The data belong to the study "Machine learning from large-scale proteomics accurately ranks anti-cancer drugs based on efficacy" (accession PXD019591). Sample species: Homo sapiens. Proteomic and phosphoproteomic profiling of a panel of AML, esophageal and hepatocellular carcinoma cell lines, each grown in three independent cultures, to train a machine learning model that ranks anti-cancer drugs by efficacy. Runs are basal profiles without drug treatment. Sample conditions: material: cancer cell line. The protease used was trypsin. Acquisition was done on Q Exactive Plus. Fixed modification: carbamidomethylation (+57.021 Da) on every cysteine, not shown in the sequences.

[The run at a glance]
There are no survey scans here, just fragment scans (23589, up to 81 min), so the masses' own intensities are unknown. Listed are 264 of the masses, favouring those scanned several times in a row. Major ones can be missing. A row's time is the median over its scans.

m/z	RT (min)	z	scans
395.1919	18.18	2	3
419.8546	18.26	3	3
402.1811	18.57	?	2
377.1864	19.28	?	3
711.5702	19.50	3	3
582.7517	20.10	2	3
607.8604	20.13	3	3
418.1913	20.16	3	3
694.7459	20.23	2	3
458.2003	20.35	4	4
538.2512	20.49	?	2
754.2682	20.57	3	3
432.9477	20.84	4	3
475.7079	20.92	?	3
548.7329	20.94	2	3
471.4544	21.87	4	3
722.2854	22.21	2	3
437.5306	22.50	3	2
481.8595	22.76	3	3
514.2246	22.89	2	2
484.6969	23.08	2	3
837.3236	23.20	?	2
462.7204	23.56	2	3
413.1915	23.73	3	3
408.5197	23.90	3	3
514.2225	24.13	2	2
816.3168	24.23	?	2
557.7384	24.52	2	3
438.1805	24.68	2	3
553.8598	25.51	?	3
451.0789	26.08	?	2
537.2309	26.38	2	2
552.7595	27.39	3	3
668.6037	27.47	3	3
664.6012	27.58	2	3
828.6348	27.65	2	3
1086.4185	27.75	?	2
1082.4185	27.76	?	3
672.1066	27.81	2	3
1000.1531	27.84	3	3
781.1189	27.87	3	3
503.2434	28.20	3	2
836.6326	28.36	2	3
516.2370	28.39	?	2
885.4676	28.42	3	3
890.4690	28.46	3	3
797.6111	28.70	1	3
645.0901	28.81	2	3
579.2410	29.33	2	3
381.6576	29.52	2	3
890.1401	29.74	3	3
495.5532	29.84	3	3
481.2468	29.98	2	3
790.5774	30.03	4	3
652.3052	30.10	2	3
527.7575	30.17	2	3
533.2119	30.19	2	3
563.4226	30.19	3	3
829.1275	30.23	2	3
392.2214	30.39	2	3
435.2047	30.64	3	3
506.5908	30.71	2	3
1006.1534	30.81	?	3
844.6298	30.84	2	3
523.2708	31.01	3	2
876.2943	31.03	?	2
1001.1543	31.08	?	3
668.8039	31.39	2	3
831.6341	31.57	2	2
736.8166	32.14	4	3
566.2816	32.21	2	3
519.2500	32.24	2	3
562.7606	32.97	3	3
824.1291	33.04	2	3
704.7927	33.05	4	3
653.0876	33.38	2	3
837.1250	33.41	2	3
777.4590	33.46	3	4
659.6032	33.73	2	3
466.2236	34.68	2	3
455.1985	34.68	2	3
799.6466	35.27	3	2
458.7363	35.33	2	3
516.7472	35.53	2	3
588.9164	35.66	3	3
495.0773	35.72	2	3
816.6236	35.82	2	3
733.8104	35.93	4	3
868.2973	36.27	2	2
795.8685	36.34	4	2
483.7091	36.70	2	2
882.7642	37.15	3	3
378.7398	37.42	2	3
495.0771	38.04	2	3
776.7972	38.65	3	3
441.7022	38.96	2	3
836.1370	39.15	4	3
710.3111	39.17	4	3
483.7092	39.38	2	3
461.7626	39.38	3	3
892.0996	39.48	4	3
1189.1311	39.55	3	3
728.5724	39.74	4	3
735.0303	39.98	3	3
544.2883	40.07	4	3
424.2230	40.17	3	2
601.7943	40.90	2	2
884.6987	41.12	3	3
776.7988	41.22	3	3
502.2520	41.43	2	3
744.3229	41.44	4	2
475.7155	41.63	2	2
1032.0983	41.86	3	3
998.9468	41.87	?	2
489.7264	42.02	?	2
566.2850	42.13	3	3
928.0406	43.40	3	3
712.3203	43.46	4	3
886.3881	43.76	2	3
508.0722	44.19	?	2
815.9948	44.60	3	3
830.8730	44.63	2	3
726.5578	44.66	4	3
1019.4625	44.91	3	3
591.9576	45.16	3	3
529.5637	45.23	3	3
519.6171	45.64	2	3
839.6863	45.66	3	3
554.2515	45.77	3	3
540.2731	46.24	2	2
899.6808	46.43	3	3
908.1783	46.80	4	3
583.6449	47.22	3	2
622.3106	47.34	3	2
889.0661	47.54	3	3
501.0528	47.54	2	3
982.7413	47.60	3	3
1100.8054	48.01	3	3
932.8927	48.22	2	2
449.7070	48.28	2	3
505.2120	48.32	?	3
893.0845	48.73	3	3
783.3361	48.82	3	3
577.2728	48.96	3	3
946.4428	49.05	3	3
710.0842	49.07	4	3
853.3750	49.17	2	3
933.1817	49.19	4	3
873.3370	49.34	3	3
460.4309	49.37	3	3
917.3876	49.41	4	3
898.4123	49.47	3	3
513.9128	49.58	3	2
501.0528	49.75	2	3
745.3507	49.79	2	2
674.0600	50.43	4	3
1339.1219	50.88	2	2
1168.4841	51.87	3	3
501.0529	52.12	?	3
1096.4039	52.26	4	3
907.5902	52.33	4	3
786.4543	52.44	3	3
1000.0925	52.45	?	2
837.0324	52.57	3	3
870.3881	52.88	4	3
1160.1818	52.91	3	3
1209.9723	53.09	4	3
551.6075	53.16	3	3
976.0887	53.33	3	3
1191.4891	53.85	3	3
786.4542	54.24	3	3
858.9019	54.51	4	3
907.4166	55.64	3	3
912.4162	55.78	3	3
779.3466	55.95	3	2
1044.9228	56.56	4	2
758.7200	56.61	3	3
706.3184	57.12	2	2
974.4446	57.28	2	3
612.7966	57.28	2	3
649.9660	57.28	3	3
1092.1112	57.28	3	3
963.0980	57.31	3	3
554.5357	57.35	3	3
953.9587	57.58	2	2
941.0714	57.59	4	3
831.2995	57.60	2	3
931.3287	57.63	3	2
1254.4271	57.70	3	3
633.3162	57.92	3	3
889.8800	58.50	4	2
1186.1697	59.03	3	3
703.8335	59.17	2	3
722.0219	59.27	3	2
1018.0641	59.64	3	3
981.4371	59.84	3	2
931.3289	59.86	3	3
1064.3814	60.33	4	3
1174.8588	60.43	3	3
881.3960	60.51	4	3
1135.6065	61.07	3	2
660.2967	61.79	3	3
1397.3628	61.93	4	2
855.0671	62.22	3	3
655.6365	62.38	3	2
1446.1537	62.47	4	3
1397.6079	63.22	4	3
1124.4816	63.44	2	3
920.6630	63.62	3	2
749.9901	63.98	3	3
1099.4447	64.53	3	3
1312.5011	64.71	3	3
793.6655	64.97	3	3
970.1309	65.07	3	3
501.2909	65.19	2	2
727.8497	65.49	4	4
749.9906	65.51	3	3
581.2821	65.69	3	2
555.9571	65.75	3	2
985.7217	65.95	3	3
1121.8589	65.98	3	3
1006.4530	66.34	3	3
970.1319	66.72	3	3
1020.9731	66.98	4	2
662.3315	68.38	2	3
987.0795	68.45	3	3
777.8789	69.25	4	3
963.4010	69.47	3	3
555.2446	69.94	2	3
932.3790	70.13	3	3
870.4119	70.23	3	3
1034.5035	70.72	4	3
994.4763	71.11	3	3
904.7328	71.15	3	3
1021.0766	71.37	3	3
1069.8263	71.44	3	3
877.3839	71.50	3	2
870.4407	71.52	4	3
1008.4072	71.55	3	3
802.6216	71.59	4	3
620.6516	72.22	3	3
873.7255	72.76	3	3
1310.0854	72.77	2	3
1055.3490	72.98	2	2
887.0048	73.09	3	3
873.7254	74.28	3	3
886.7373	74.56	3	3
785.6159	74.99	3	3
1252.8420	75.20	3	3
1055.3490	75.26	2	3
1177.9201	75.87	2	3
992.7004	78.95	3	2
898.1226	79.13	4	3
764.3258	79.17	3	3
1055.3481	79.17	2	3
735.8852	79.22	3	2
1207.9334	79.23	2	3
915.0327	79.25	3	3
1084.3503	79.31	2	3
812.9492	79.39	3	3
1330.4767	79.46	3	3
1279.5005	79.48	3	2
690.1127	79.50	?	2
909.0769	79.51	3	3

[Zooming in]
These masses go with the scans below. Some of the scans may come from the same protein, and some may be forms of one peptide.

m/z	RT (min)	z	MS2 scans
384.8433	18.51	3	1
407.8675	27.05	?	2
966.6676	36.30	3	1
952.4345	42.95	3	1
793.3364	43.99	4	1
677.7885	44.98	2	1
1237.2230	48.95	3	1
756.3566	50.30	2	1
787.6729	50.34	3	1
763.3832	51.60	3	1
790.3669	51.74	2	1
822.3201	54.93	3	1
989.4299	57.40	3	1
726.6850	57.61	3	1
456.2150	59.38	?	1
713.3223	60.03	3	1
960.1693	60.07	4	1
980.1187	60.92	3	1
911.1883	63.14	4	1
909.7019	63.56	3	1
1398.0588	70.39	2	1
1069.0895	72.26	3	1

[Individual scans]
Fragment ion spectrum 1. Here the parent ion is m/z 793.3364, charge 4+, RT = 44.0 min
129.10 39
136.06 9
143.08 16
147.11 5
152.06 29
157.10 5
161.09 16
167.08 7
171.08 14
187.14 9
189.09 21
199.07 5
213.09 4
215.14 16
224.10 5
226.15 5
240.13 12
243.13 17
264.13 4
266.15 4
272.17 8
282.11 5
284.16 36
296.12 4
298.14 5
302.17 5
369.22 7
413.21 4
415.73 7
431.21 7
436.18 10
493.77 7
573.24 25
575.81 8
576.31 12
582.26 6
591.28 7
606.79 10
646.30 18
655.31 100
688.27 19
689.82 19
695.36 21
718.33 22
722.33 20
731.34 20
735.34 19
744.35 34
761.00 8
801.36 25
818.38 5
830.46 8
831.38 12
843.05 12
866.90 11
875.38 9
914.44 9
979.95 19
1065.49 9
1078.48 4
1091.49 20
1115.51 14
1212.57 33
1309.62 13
Labelled peaks: 655.31 (y11^2); 129.10 (y1-18); 284.16 (b3-18); 1212.57 (y10); 573.24 (y4); 801.36 (y6); 189.09 (b2); 689.82 (y12-98^2); 688.27 (y5); 646.30 (y11-18^2); 243.13 (internal LE); 143.08 (internal AA); 161.09 (a2); 215.14 (internal TL); 1115.51 (y9); 171.08 (b2-18); 1309.62 (y11); 436.18 (y3); 606.79 (y10^2); 914.44 (y7); 187.14 (internal TL-28); 431.21 (b4); 302.17 (b3); 298.14 (internal PEA); 147.11 (y1); 226.15 (internal KP); 413.21 (b4-18)
Proposed sequence: STLESEKPGS(ph)PEAAETS(ph)PPSNIIDHCEK [0.80]
Protein: Remodeling and spacing factor 1 (RSF1, Q96T23), if the peptide is right

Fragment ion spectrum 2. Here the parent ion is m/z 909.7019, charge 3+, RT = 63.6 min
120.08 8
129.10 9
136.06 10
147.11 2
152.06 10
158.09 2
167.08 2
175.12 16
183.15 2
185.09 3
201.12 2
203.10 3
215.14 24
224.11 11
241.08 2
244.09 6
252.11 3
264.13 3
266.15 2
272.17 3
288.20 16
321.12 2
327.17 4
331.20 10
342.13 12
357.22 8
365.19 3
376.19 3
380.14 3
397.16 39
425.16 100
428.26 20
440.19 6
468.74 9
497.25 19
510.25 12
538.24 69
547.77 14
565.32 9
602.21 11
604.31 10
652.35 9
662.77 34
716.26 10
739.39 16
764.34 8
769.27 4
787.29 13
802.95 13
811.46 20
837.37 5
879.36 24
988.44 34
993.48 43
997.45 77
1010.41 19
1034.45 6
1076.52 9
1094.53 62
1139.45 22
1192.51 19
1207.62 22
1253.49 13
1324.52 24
Labelled peaks: 425.16 (b3); 538.24 (b4); 397.16 (a3); 662.77 (b11^2); 879.36 (b7); 1324.52 (b11); 215.14 (internal LT); 1139.45 (b9); 428.26 (y4-98); 1192.51 (y11-98); 1010.41 (b8); 175.12 (y1); 739.39 (y7-98); 288.20 (y2); 1253.49 (b10); 510.25 (a4); 342.13 (internal PED); 602.21 (internal PEDME); 224.11 (internal NH-28); 716.26 (internal PEDMEN); 565.32 (y5-98); 652.35 (y6-98); 764.34 (b6); 357.22 (y3-98); 440.19 (b7^2); 244.09 (internal EN); 1034.45 (y9-98); 837.37 (y7); 252.11 (internal NH); 365.19 (internal NHL); 158.09 (y1-17)
Proposed sequence: (ac)-MNHLPEDMENALTGS(ph)QSSHAS(ph)LR [0.90] / (ac)-MNHLPEDMENALT(ph)GSQSSHAS(ph)LR [0.05]
The site of the modification is ambiguous.
Protein: STARD3 N-terminal-like protein (STARD3NL, O95772)

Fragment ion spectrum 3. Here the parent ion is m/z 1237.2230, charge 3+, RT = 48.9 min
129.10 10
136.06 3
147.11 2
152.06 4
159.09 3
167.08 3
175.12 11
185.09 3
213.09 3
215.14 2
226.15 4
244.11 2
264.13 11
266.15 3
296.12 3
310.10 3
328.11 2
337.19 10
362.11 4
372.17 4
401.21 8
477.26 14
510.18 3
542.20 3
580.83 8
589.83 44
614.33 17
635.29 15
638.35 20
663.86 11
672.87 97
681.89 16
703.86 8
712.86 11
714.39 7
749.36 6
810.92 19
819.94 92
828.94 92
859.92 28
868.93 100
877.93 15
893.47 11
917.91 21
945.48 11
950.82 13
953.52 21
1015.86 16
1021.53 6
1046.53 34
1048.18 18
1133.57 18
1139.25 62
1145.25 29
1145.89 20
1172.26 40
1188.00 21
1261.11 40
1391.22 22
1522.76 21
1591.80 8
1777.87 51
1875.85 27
Labelled peaks: 868.93 (y15-98^2); 672.87 (y12-98^2); 1777.87 (b17-98); 589.83 (y10^2); 1875.85 (b17); 917.91 (y15^2); 953.52 (y8); 614.33 (y5); 635.29 (b6-98); 477.26 (y8^2); 712.86 (y12-18^2); 175.12 (y1); 1591.80 (b15-98); 580.83 (y10-18^2); 401.21 (y3); 372.17 (b3); 362.11 (internal PPS(ph)); 159.09 (W immonium); 244.11 (b2)
Proposed sequence: WGQPPS(ph)PTPVPRPPDADPNT(ph)PS(ph)PKPLEGRPER [0.60] / WGQPPSPT(ph)PVPRPPDADPNT(ph)PS(ph)PKPLEGRPER [0.15]
The site of the modification is ambiguous.
Protein: Chromodomain-helicase-DNA-binding protein 4 (CHD4, Q14839), if the peptide is right

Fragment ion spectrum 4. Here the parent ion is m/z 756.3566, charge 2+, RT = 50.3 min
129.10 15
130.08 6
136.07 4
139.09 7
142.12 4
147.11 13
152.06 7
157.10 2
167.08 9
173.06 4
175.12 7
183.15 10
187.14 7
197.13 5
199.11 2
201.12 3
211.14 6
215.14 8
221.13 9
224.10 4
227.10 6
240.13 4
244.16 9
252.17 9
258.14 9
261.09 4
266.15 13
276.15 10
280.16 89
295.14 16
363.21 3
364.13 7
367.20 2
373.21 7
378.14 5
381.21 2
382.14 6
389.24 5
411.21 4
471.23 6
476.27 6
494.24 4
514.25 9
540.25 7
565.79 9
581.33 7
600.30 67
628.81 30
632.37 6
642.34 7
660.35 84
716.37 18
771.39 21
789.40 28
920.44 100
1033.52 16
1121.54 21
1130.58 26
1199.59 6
Labelled peaks: 920.44 (y8); 660.35 (y6); 600.30 (y11-98^2); 789.40 (y7); 1130.58 (y10); 771.39 (y7-18); 1033.52 (y9); 129.10 (y1-18); 147.11 (y1); 183.15 (internal PL-28); 276.15 (y2); 565.79 (y10^2); 258.14 (y2-18); 215.14 (b2); 187.14 (a2); 642.34 (y6-18); 364.13 (b3-18); 211.14 (internal PL); 1199.59 (y11-98); 130.08 (y1-17); 382.14 (b3); 476.27 (y4); 227.10 (internal EP); 471.23 (internal PLME); 197.13 (b2-18); 389.24 (y3); 378.14 (internal S(ph)PL); 261.09 (internal ME); 201.12 (internal SI); 381.21 (b4-98); 199.11 (internal EP-28)
Proposed sequence: ITS(ph)PLMEPSSIEK [0.99]
Protein: Proteasome subunit alpha type-5 (PSMA5, P28066)

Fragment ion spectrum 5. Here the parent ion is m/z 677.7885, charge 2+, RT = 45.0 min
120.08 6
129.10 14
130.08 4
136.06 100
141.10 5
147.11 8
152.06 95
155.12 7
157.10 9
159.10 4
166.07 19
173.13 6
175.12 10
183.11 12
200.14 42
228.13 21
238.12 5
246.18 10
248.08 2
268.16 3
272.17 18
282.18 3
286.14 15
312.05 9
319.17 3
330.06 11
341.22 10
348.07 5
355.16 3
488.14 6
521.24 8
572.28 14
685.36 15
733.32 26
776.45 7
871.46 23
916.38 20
Labelled peaks: 200.14 (a2); 733.32 (y6); 228.13 (b2); 916.38 (y8-98); 129.10 (y1-18); 341.22 (b3); 246.18 (y2); 521.24 (y4); 147.11 (y1); 488.14 (internal PDCD); 130.08 (y1-17)
Proposed sequence: NLLNS(ph)PDCDVK [0.99]
Protein: Dual specificity protein kinase TTK (TTK, P33981)

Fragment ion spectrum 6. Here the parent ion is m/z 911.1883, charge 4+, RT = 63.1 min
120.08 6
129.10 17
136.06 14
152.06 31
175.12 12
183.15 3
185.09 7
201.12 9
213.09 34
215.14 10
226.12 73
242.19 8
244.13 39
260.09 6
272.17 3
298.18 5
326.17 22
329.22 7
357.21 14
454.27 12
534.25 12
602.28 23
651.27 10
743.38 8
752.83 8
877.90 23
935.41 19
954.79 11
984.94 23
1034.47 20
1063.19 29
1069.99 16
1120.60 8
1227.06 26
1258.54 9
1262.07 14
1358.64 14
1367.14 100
Labelled peaks: 1367.14 (y25^2); 326.17 (internal IDP); 1358.64 (y25-17^2); 1262.07 (b23^2); 357.21 (b3); 454.27 (b4); 175.12 (y1); 242.19 (b2); 329.22 (a3); 120.08 (F immonium); 298.18 (internal PLS); 272.17 (y2)
Proposed sequence: KIDPS(ph)SSLEAEPLSKEESSLGEESFLPALSMPR picked at isotope +1 [0.10] / KIDPSS(ph)SLEAEPLSKEESSLGEESFLPALSMPR picked at isotope +1 [0.10] / KIDPSSS(ph)LEAEPLSKEESSLGEESFLPALSMPR picked at isotope +1 [0.10]
The site of the modification is ambiguous.
Protein: Treslin (TICRR, Q7Z2Z1), if the peptide is right

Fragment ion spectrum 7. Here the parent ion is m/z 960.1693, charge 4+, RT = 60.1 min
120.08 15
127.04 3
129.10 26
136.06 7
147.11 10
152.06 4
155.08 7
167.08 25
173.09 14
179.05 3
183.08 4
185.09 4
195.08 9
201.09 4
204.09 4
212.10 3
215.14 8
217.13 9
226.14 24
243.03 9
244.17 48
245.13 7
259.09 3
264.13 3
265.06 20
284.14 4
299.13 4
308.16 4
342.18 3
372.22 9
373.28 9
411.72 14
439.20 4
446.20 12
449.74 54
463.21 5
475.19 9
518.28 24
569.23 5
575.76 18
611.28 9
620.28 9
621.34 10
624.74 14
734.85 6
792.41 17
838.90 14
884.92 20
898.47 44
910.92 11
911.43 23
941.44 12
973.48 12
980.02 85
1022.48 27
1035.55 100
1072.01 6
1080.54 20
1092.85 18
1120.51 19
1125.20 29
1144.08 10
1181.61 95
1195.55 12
Labelled peaks: 1035.55 (y9); 244.17 (y2); 1022.48 (y17^2); 129.10 (y1-18); 518.28 (y9^2); 884.92 (y15^2); 792.41 (y14-98^2); 120.08 (F immonium); 173.09 (a2); 1195.55 (y20^2); 147.11 (y1); 372.22 (y3); 475.19 (internal PS(ph)PL); 201.09 (b2); 183.08 (b2-18); 342.18 (internal QNV)
Proposed sequence: EAPS(ph)PLMIHS(ph)PQMSQFQSLTHQS(ph)PPQQNVQPK [0.70] / EAPS(ph)PLMIHS(ph)PQMSQFQSLT(ph)HQSPPQQNVQPK [0.10]
The site of the modification is ambiguous.
Protein: Bromodomain-containing protein 4 (BRD4, O60885), if the peptide is right

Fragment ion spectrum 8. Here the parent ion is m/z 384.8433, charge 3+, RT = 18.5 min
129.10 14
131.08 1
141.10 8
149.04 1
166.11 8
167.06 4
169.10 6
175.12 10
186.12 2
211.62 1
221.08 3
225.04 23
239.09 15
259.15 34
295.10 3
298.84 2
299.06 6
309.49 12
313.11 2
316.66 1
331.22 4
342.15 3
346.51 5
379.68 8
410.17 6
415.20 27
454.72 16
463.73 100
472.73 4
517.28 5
Labelled peaks: 463.73 (y9-98^2); 259.15 (y4^2); 415.20 (y8-98^2); 175.12 (y1); 379.68 (y7-98^2); 166.11 (y2^2); 169.10 (b4-17^2); 517.28 (y4); 331.22 (y2); 342.15 (y9^3); 316.66 (y5^2)
Proposed sequence: KPAGS(ph)DGERR [0.99]
Protein: Heterogeneous nuclear ribonucleoprotein U-like protein 2 (HNRNPUL2, Q1KMD3)

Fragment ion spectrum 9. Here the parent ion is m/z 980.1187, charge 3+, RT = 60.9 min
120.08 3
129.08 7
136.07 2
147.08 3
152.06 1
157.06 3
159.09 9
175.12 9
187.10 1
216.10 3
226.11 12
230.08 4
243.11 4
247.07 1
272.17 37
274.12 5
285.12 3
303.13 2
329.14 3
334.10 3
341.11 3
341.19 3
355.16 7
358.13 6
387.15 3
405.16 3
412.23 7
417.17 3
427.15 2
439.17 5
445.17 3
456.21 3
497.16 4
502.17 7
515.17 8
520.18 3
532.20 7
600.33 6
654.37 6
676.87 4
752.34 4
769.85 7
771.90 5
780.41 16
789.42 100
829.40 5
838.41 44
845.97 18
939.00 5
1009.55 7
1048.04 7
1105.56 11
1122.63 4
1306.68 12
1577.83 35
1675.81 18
Labelled peaks: 789.42 (y14-98^2); 838.41 (y14^2); 272.17 (y2); 1577.83 (y14-98); 1675.81 (y14); 845.97 (y15-98^2); 1105.56 (y19-98^2); 159.09 (W immonium); 175.12 (y1); 515.17 (b5-17); 1048.04 (y18-98^2); 355.16 (internal PQE); 532.20 (b5); 412.23 (y4-98); 1009.55 (y9-98); 358.13 (internal QND); 654.37 (y6-98); 829.40 (y14-18^2); 439.17 (y3); 274.12 (internal SW); 939.00 (y16-98^2); 676.87 (y12-98^2); 243.11 (internal QN); 752.34 (y6); 1122.63 (y10-98); 230.08 (internal ND); 285.12 (b3-18); 147.08 (a2); 387.15 (internal MSW-18); 334.10 (internal DMS); 157.06 (b2-18); 445.17 (internal SQND); 520.18 (internal DMSW); 417.17 (b4); 341.19 (y3-98); 329.14 (internal NDV); 216.10 (internal SQ); 456.21 (internal PQET); 405.16 (internal MSW); 303.13 (b3); 247.07 (internal DM)
Proposed sequence: SSQNDVDMSWIPQETLNQINKAS(ph)PR [0.99]
Protein: Translocon-associated protein subunit alpha (SSR1, P43307)

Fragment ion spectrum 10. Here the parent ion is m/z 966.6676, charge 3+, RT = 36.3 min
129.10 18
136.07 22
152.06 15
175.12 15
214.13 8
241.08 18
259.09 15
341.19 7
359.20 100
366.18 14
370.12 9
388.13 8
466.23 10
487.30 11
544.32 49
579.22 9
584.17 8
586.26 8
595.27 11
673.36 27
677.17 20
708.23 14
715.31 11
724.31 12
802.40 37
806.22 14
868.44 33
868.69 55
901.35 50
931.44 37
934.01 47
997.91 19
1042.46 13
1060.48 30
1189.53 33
Labelled peaks: 359.20 (y3); 544.32 (y5); 934.01 (precursor-98^3); 802.40 (y7); 931.44 (y8); 1189.53 (y10); 1060.48 (y9); 673.36 (y6); 677.17 (b5); 997.91 (y17-98^2); 241.08 (internal EE-18); 259.09 (internal EE); 175.12 (y1); 708.23 (b6-98); 806.22 (b6); 724.31 (y12^2); 715.31 (y12-18^2); 487.30 (y4); 595.27 (y10^2); 466.23 (y8^2); 370.12 (internal EEE-18); 586.26 (y10-18^2); 214.13 (b2); 388.13 (internal EEE); 584.17 (b9-98^2); 341.19 (y3-18)
Proposed sequence: GRS(ph)T(ph)DEYS(ph)EADEEEEEEEGKPSR [0.95]
Protein: Remodeling and spacing factor 1 (RSF1, Q96T23)

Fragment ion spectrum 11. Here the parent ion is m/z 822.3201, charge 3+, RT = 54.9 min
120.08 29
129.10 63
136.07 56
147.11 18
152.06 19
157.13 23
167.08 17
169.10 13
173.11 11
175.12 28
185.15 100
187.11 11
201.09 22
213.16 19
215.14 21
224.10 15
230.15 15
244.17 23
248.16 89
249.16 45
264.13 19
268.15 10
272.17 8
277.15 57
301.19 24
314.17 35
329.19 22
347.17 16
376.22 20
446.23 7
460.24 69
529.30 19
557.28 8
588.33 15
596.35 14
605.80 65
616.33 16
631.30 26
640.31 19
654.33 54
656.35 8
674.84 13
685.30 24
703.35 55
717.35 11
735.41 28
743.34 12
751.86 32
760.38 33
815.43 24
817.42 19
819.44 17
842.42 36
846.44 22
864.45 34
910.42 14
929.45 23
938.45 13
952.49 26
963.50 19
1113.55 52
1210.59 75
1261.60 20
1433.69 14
Labelled peaks: 248.16 (y2); 460.24 (y4); 129.10 (y1-18); 864.45 (y7); 120.08 (F immonium); 735.41 (y6); 631.30 (y12-98^2); 846.44 (y7-18); 1261.60 (y12-98); 213.16 (b2); 963.50 (y8); 147.11 (y1); 588.33 (y5); 230.15 (y2-18)
Proposed sequence: VIS(ph)DS(ph)ESDIGGS(ph)DVEFKPDTK [0.30] / VISDS(ph)ES(ph)DIGGS(ph)DVEFKPDTK [0.25] / VIS(ph)DSES(ph)DIGGS(ph)DVEFKPDTK [0.25] / VIS(ph)DS(ph)ES(ph)DIGGSDVEFKPDTK [0.05]
The site of the modification is ambiguous.
Protein: DNA mismatch repair protein Msh6 (MSH6, P52701)

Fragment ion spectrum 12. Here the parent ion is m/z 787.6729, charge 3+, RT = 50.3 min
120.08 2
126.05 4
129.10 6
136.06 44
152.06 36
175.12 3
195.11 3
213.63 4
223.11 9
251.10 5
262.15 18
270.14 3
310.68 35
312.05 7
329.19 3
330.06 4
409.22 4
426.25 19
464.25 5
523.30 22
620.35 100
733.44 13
Labelled peaks: 620.35 (y6); 310.68 (y6^2); 523.30 (y5); 426.25 (y4); 262.15 (y5^2); 733.44 (y7); 223.11 (a2); 251.10 (b2); 409.22 (y4-17); 213.63 (y4^2); 175.12 (y1); 195.11 (internal PP); 329.19 (y3)
Proposed sequence: SYSSDSENQGSYS(ph)GVIPPPPGR [0.40] / SYSSDSENQGS(ph)YSGVIPPPPGR [0.15] / SYSSDSENQGSY(ph)SGVIPPPPGR [0.10] / SYS(ph)SDSENQGSYSGVIPPPPGR [0.05]
The site of the modification is ambiguous.
Protein: RalBP1-associated Eps domain-containing protein 1 (REPS1, Q96D71), if the peptide is right

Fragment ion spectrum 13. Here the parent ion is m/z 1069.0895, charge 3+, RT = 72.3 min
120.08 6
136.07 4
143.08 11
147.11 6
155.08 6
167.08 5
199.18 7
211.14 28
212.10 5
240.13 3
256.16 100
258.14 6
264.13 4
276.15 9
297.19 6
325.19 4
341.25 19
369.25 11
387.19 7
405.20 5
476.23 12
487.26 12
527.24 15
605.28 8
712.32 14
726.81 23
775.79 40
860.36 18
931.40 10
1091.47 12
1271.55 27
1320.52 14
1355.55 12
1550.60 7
Labelled peaks: 256.16 (b3); 775.79 (y14-98^2); 211.14 (internal IP); 341.25 (a4); 860.36 (y8-98); 527.24 (internal PGGLSD); 476.23 (y4); 369.25 (b4); 143.08 (b2); 931.40 (y9-98); 276.15 (y2); 605.28 (y5); 387.19 (y3-18); 120.08 (F immonium); 258.14 (y2-18); 147.11 (y1); 155.08 (internal PG); 405.20 (y3); 212.10 (internal PGG); 325.19 (internal IPGG); 136.07 (Y immonium)
Proposed sequence: AALIPGGLSDGQFYS(ph)PPES(ph)EAGS(ph)EEAEEK [0.60] / AALIPGGLS(ph)DGQFYSPPES(ph)EAGS(ph)EEAEEK [0.25]
The site of the modification is ambiguous.
Protein: STARD3 N-terminal-like protein (STARD3NL, O95772), if the peptide is right

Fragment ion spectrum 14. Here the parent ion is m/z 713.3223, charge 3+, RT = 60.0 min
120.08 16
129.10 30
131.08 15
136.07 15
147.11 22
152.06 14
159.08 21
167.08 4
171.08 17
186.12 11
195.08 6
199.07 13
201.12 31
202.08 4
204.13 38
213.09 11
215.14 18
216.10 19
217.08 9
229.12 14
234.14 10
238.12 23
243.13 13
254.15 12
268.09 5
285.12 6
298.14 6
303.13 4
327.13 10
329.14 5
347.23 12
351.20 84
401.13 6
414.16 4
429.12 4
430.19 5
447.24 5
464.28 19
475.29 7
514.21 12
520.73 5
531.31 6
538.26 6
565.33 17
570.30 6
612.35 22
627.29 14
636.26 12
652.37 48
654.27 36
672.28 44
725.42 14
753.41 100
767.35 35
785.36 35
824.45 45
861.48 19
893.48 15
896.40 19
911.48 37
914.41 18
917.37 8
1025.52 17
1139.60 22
Labelled peaks: 753.41 (y7); 351.20 (y3); 652.37 (y6); 824.45 (y8); 672.28 (b7-98); 204.13 (y2); 911.48 (y9); 785.36 (b8-98); 201.12 (internal LS); 129.10 (y1-18); 147.11 (y1); 159.08 (b2); 464.28 (y4); 216.10 (internal TN); 914.41 (b9-98); 215.14 (internal TL); 565.33 (y5); 1025.52 (y10); 120.08 (F immonium); 893.48 (y9-18); 131.08 (a2); 243.13 (internal EI); 254.15 (b3-18); 186.12 (y2-18); 285.12 (internal TNS-18); 447.24 (y9-18^2); 303.13 (internal TNS); 202.08 (internal NS)
Proposed sequence: GTLSDS(ph)EIETNSATSTIFGK [0.60] / GTLS(ph)DSEIETNSATSTIFGK [0.30]
The site of the modification is ambiguous.
Protein: MAP kinase-activating death domain protein (MADD, Q8WXG6)

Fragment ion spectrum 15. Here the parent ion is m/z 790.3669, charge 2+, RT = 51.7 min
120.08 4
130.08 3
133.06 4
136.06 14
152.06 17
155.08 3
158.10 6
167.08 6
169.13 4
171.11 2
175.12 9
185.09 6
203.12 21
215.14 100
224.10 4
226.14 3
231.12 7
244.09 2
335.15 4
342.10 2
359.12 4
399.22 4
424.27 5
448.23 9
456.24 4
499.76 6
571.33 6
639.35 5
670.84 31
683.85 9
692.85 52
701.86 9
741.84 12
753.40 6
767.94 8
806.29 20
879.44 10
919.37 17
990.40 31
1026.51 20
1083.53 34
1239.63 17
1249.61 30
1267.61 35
Labelled peaks: 215.14 (y2); 1267.61 (b13-98); 1083.53 (b11-98); 1026.51 (b10-98); 879.44 (b9-98); 753.40 (b7); 424.27 (b4); 639.35 (b6); 120.08 (F immonium); 456.24 (y5); 399.22 (y4)
Proposed sequence: RGPLSQNGS(ph)FGPSPV [0.99]
Protein: Transport and Golgi organization protein 1 homolog (MIA3, Q5JRA6)

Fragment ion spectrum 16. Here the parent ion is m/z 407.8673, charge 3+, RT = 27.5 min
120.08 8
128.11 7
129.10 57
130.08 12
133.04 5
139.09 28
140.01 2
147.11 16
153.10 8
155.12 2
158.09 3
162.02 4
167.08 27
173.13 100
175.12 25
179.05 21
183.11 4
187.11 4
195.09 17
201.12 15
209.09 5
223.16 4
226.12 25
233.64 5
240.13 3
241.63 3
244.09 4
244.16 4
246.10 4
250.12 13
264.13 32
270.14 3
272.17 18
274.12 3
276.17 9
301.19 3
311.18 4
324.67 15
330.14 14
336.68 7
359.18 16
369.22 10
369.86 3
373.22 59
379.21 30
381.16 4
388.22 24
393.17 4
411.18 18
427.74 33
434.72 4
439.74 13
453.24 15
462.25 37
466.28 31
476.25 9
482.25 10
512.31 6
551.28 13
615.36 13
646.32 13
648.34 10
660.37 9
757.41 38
Labelled peaks: -
Proposed sequence: unidentified

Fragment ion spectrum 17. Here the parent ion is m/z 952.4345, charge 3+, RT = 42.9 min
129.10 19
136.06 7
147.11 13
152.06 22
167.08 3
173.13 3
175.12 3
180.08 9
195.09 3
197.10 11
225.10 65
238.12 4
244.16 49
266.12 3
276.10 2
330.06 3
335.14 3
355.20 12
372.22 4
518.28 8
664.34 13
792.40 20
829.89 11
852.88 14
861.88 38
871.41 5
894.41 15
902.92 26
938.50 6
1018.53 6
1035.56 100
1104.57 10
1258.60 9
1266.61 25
Labelled peaks: 1035.56 (y9); 225.10 (b2); 244.16 (y2); 861.88 (b15-98^2); 129.10 (y1-18); 664.34 (internal PPQQNV); 147.11 (y1); 355.20 (y3-17); 197.10 (a2); 518.28 (y9^2); 1018.53 (y9-17); 938.50 (y8); 372.22 (y3); 266.12 (internal HQ); 276.10 (internal QM(ox))
Proposed sequence: HSPQM(ox)SQFQSLTHQS(ph)PPQQNVQPK [0.80]
Protein: Bromodomain-containing protein 4 (BRD4, O60885), if the peptide is right

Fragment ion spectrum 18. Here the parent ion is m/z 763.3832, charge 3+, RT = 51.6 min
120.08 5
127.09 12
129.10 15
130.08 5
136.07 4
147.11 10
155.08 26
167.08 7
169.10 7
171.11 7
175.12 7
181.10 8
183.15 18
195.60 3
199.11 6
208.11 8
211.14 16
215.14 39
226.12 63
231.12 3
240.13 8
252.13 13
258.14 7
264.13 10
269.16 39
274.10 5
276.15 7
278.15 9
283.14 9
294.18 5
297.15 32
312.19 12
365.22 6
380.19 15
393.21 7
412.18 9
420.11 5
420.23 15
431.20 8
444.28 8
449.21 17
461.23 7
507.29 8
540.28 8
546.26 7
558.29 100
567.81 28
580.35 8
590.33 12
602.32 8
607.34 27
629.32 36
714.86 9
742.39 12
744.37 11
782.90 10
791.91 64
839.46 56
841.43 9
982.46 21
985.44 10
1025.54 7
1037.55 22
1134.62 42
Labelled peaks: 558.29 (y5); 791.91 (y16-98^2); 226.12 (b3); 839.46 (y8); 1134.62 (y11); 215.14 (internal LT); 269.16 (a4); 629.32 (y6); 297.15 (b4); 567.81 (y11^2); 155.08 (b2); 1037.55 (y10); 183.15 (internal PL-28); 211.14 (internal PL); 380.19 (internal PGPQ); 129.10 (y1-18); 420.23 (y8^2); 252.13 (internal PGP); 590.33 (b7-18); 127.09 (a2); 312.19 (internal PLT); 147.11 (y1); 412.18 (internal PGQE); 283.14 (internal GPQ); 240.13 (internal PAA); 507.29 (b6); 208.11 (b3-18); 602.32 (y12-98^2); 181.10 (internal TP-18); 540.28 (y5-18); 258.14 (y2-18); 169.10 (internal PA); 461.23 (y4); 171.11 (internal TP-28); 276.15 (y2); 393.21 (internal PPTP); 199.11 (internal TP); 294.18 (internal PLT-18); 130.08 (y1-17); 231.12 (y4^2)
Proposed sequence: GPAAPLTPGPQS(ph)PPTPLAPGQEK [0.98]
Protein: Deformed epidermal autoregulatory factor 1 homolog (DEAF1, O75398)

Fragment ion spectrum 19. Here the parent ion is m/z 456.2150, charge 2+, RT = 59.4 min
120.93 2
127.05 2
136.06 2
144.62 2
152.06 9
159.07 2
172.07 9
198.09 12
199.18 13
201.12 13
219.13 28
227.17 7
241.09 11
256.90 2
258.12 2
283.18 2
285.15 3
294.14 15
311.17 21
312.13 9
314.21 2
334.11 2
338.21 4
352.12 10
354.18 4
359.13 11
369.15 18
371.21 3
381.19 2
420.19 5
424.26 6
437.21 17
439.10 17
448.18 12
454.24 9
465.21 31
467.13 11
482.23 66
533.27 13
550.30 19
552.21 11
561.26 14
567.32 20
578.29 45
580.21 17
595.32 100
Labelled peaks: 595.32 (b6-98); 482.23 (b5-98); 219.13 (y2); 369.15 (b4-98); 580.21 (b5); 201.12 (y2-18); 199.18 (internal LL-28); 241.09 (b3-98); 552.21 (a5); 467.13 (b4); 172.07 (b2); 227.17 (internal LL); 314.21 (y3-18)
Proposed sequence: GNS(ph)QLLLS [0.99]
Protein: 28S rRNA (cytosine(4447)-C(5))-methyltransferase (NOP2, P46087)

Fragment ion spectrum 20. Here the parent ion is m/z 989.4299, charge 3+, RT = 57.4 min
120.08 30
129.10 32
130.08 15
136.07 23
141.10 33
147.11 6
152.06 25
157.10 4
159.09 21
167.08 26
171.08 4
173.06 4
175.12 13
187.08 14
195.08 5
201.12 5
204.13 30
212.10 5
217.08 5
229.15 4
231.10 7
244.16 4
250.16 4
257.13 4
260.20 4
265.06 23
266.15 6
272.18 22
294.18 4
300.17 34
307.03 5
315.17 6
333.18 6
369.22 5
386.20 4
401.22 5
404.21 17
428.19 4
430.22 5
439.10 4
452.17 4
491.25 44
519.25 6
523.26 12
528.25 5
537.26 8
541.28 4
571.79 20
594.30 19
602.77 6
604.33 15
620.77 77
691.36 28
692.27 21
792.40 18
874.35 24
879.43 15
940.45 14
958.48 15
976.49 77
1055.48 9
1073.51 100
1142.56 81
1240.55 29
Labelled peaks: 1142.56 (y12-98); 620.77 (y12^2); 976.49 (y10); 491.25 (y5); 300.17 (b2); 129.10 (y1-18); 120.08 (F immonium); 204.13 (y2); 1240.55 (y12); 691.36 (y7); 265.06 (internal PS(ph)); 272.18 (a2); 571.79 (y12-98^2); 792.40 (y8); 404.21 (y4); 604.33 (y6); 958.48 (y10-18); 879.43 (y9); 523.26 (y11-98^2); 231.10 (internal TE); 147.11 (y1); 333.18 (y3); 315.17 (y3-18); 212.10 (internal NP); 201.12 (internal SI); 401.22 (b3); 541.28 (b5-18); 386.20 (y4-18); 257.13 (internal QQ)
Proposed sequence: LWTSASDQQMTEFSNPS(ph)PSTSISAEGK [0.99]
Protein: Nucleoporin NDC1 (NDC1, Q9BTX1)

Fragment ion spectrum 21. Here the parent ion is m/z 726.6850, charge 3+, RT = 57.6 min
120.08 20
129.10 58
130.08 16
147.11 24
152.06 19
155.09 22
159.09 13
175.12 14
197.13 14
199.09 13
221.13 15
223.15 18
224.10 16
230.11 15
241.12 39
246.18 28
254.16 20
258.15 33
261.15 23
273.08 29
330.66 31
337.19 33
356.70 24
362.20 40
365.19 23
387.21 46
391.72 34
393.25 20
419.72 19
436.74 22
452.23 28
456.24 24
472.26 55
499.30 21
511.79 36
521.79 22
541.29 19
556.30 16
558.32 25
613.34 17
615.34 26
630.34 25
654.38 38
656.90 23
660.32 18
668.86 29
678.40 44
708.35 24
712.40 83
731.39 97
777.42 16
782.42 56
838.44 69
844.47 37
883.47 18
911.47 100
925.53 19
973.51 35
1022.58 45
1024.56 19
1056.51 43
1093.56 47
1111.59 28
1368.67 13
Labelled peaks: 911.47 (b7); 712.40 (y7); 838.44 (y9-98); 129.10 (y1-18); 782.42 (b6); 1093.56 (b9-18); 1056.51 (y11-98); 362.20 (y3); 654.38 (b5); 391.72 (b6^2); 258.15 (b2); 1111.59 (b9); 615.34 (y6); 558.32 (y5); 147.11 (y1); 456.24 (b7^2); 356.70 (y7^2); 261.15 (y2); 254.16 (internal RP); 419.72 (y9-98^2); 541.29 (b4); 1024.56 (b8); 883.47 (a7); 556.30 (b9^2); 130.08 (y1-17); 197.13 (internal PV); 1368.67 (b12-98)
Proposed sequence: TRPWLQELSMGS(ph)PGPVTNK [0.99]
Protein: AP-4 complex accessory subunit Tepsin (TEPSIN, Q96N21)

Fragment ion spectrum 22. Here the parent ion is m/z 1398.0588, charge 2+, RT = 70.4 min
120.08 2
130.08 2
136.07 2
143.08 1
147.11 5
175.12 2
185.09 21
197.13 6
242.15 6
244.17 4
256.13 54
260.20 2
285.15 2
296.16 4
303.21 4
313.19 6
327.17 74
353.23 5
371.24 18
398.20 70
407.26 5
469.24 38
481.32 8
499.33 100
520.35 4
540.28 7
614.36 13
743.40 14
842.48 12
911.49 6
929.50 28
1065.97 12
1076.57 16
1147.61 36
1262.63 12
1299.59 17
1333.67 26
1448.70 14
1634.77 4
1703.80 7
Labelled peaks: 499.33 (y4); 327.17 (b4); 398.20 (b5); 256.13 (b3); 469.24 (b6); 1147.61 (y10); 929.50 (y8); 1333.67 (y12); 185.09 (b2); 1076.57 (y9); 1448.70 (y13); 743.40 (y6); 614.36 (y5); 1262.63 (y11); 842.48 (y7); 481.32 (y4-18); 1703.80 (y15-98); 540.28 (b7); 911.49 (y8-18); 197.13 (internal PV); 147.11 (y1); 353.23 (internal PVR); 303.21 (y2); 1634.77 (y14); 285.15 (internal AAAA); 120.08 (F immonium); 143.08 (internal AA)
Proposed sequence: (ac)-AAAAAAAGDS(ph)DS(ph)WDADAFSVEDPVRK [0.99]
Protein: Eukaryotic translation initiation factor 3 subunit J (EIF3J, O75822)

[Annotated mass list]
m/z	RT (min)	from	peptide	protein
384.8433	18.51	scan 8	KPAGS(ph)DGERR	HNRNPUL2
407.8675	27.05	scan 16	not assigned	-
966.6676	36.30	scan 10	GRS(ph)T(ph)DEYS(ph)EADEEEEEEEGKPSR	RSF1
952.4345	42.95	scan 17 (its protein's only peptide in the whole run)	HSPQM(ox)SQFQSLTHQS(ph)PPQQNVQPK (uncertain)	BRD4, if the peptide is right (rests on one peptide)
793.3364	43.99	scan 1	STLESEKPGS(ph)PEAAETS(ph)PPSNIIDHCEK (uncertain)	RSF1, if the peptide is right
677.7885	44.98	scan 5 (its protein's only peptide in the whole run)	NLLNS(ph)PDCDVK	TTK (rests on one peptide)
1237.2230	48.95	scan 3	WGQPPS(ph)PTPVPRPPDADPNT(ph)PS(ph)PKPLEGRPER (uncertain)	CHD4, if the peptide is right
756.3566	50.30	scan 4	ITS(ph)PLMEPSSIEK	PSMA5
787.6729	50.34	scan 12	SYSSDSENQGSYS(ph)GVIPPPPGR (only a guess)	REPS1, if the peptide is right
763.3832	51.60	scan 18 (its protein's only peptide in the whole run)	GPAAPLTPGPQS(ph)PPTPLAPGQEK	DEAF1 (rests on one peptide)
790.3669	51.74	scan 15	RGPLSQNGS(ph)FGPSPV	MIA3
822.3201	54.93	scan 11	VIS(ph)DS(ph)ESDIGGS(ph)DVEFKPDTK (site uncertain)	MSH6
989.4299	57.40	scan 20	LWTSASDQQMTEFSNPS(ph)PSTSISAEGK	NDC1
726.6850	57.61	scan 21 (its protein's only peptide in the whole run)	TRPWLQELSMGS(ph)PGPVTNK	TEPSIN (rests on one peptide)
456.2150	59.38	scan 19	GNS(ph)QLLLS	NOP2
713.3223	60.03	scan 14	GTLSDS(ph)EIETNSATSTIFGK (site uncertain)	MADD
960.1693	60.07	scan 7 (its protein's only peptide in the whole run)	EAPS(ph)PLMIHS(ph)PQMSQFQSLTHQS(ph)PPQQNVQPK (uncertain)	BRD4, if the peptide is right (rests on one peptide)
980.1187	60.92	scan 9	SSQNDVDMSWIPQETLNQINKAS(ph)PR	SSR1
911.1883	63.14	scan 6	KIDPS(ph)SSLEAEPLSKEESSLGEESFLPALSMPR picked at isotope +1 (only a guess)	TICRR, if the peptide is right
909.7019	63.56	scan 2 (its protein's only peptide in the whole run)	(ac)-MNHLPEDMENALTGS(ph)QSSHAS(ph)LR (site uncertain)	STARD3NL (rests on one peptide)
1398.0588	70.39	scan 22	(ac)-AAAAAAAGDS(ph)DS(ph)WDADAFSVEDPVRK	EIF3J
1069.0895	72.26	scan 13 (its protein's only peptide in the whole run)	AALIPGGLSDGQFYS(ph)PPES(ph)EAGS(ph)EEAEEK (uncertain)	STARD3NL, if the peptide is right (rests on one peptide)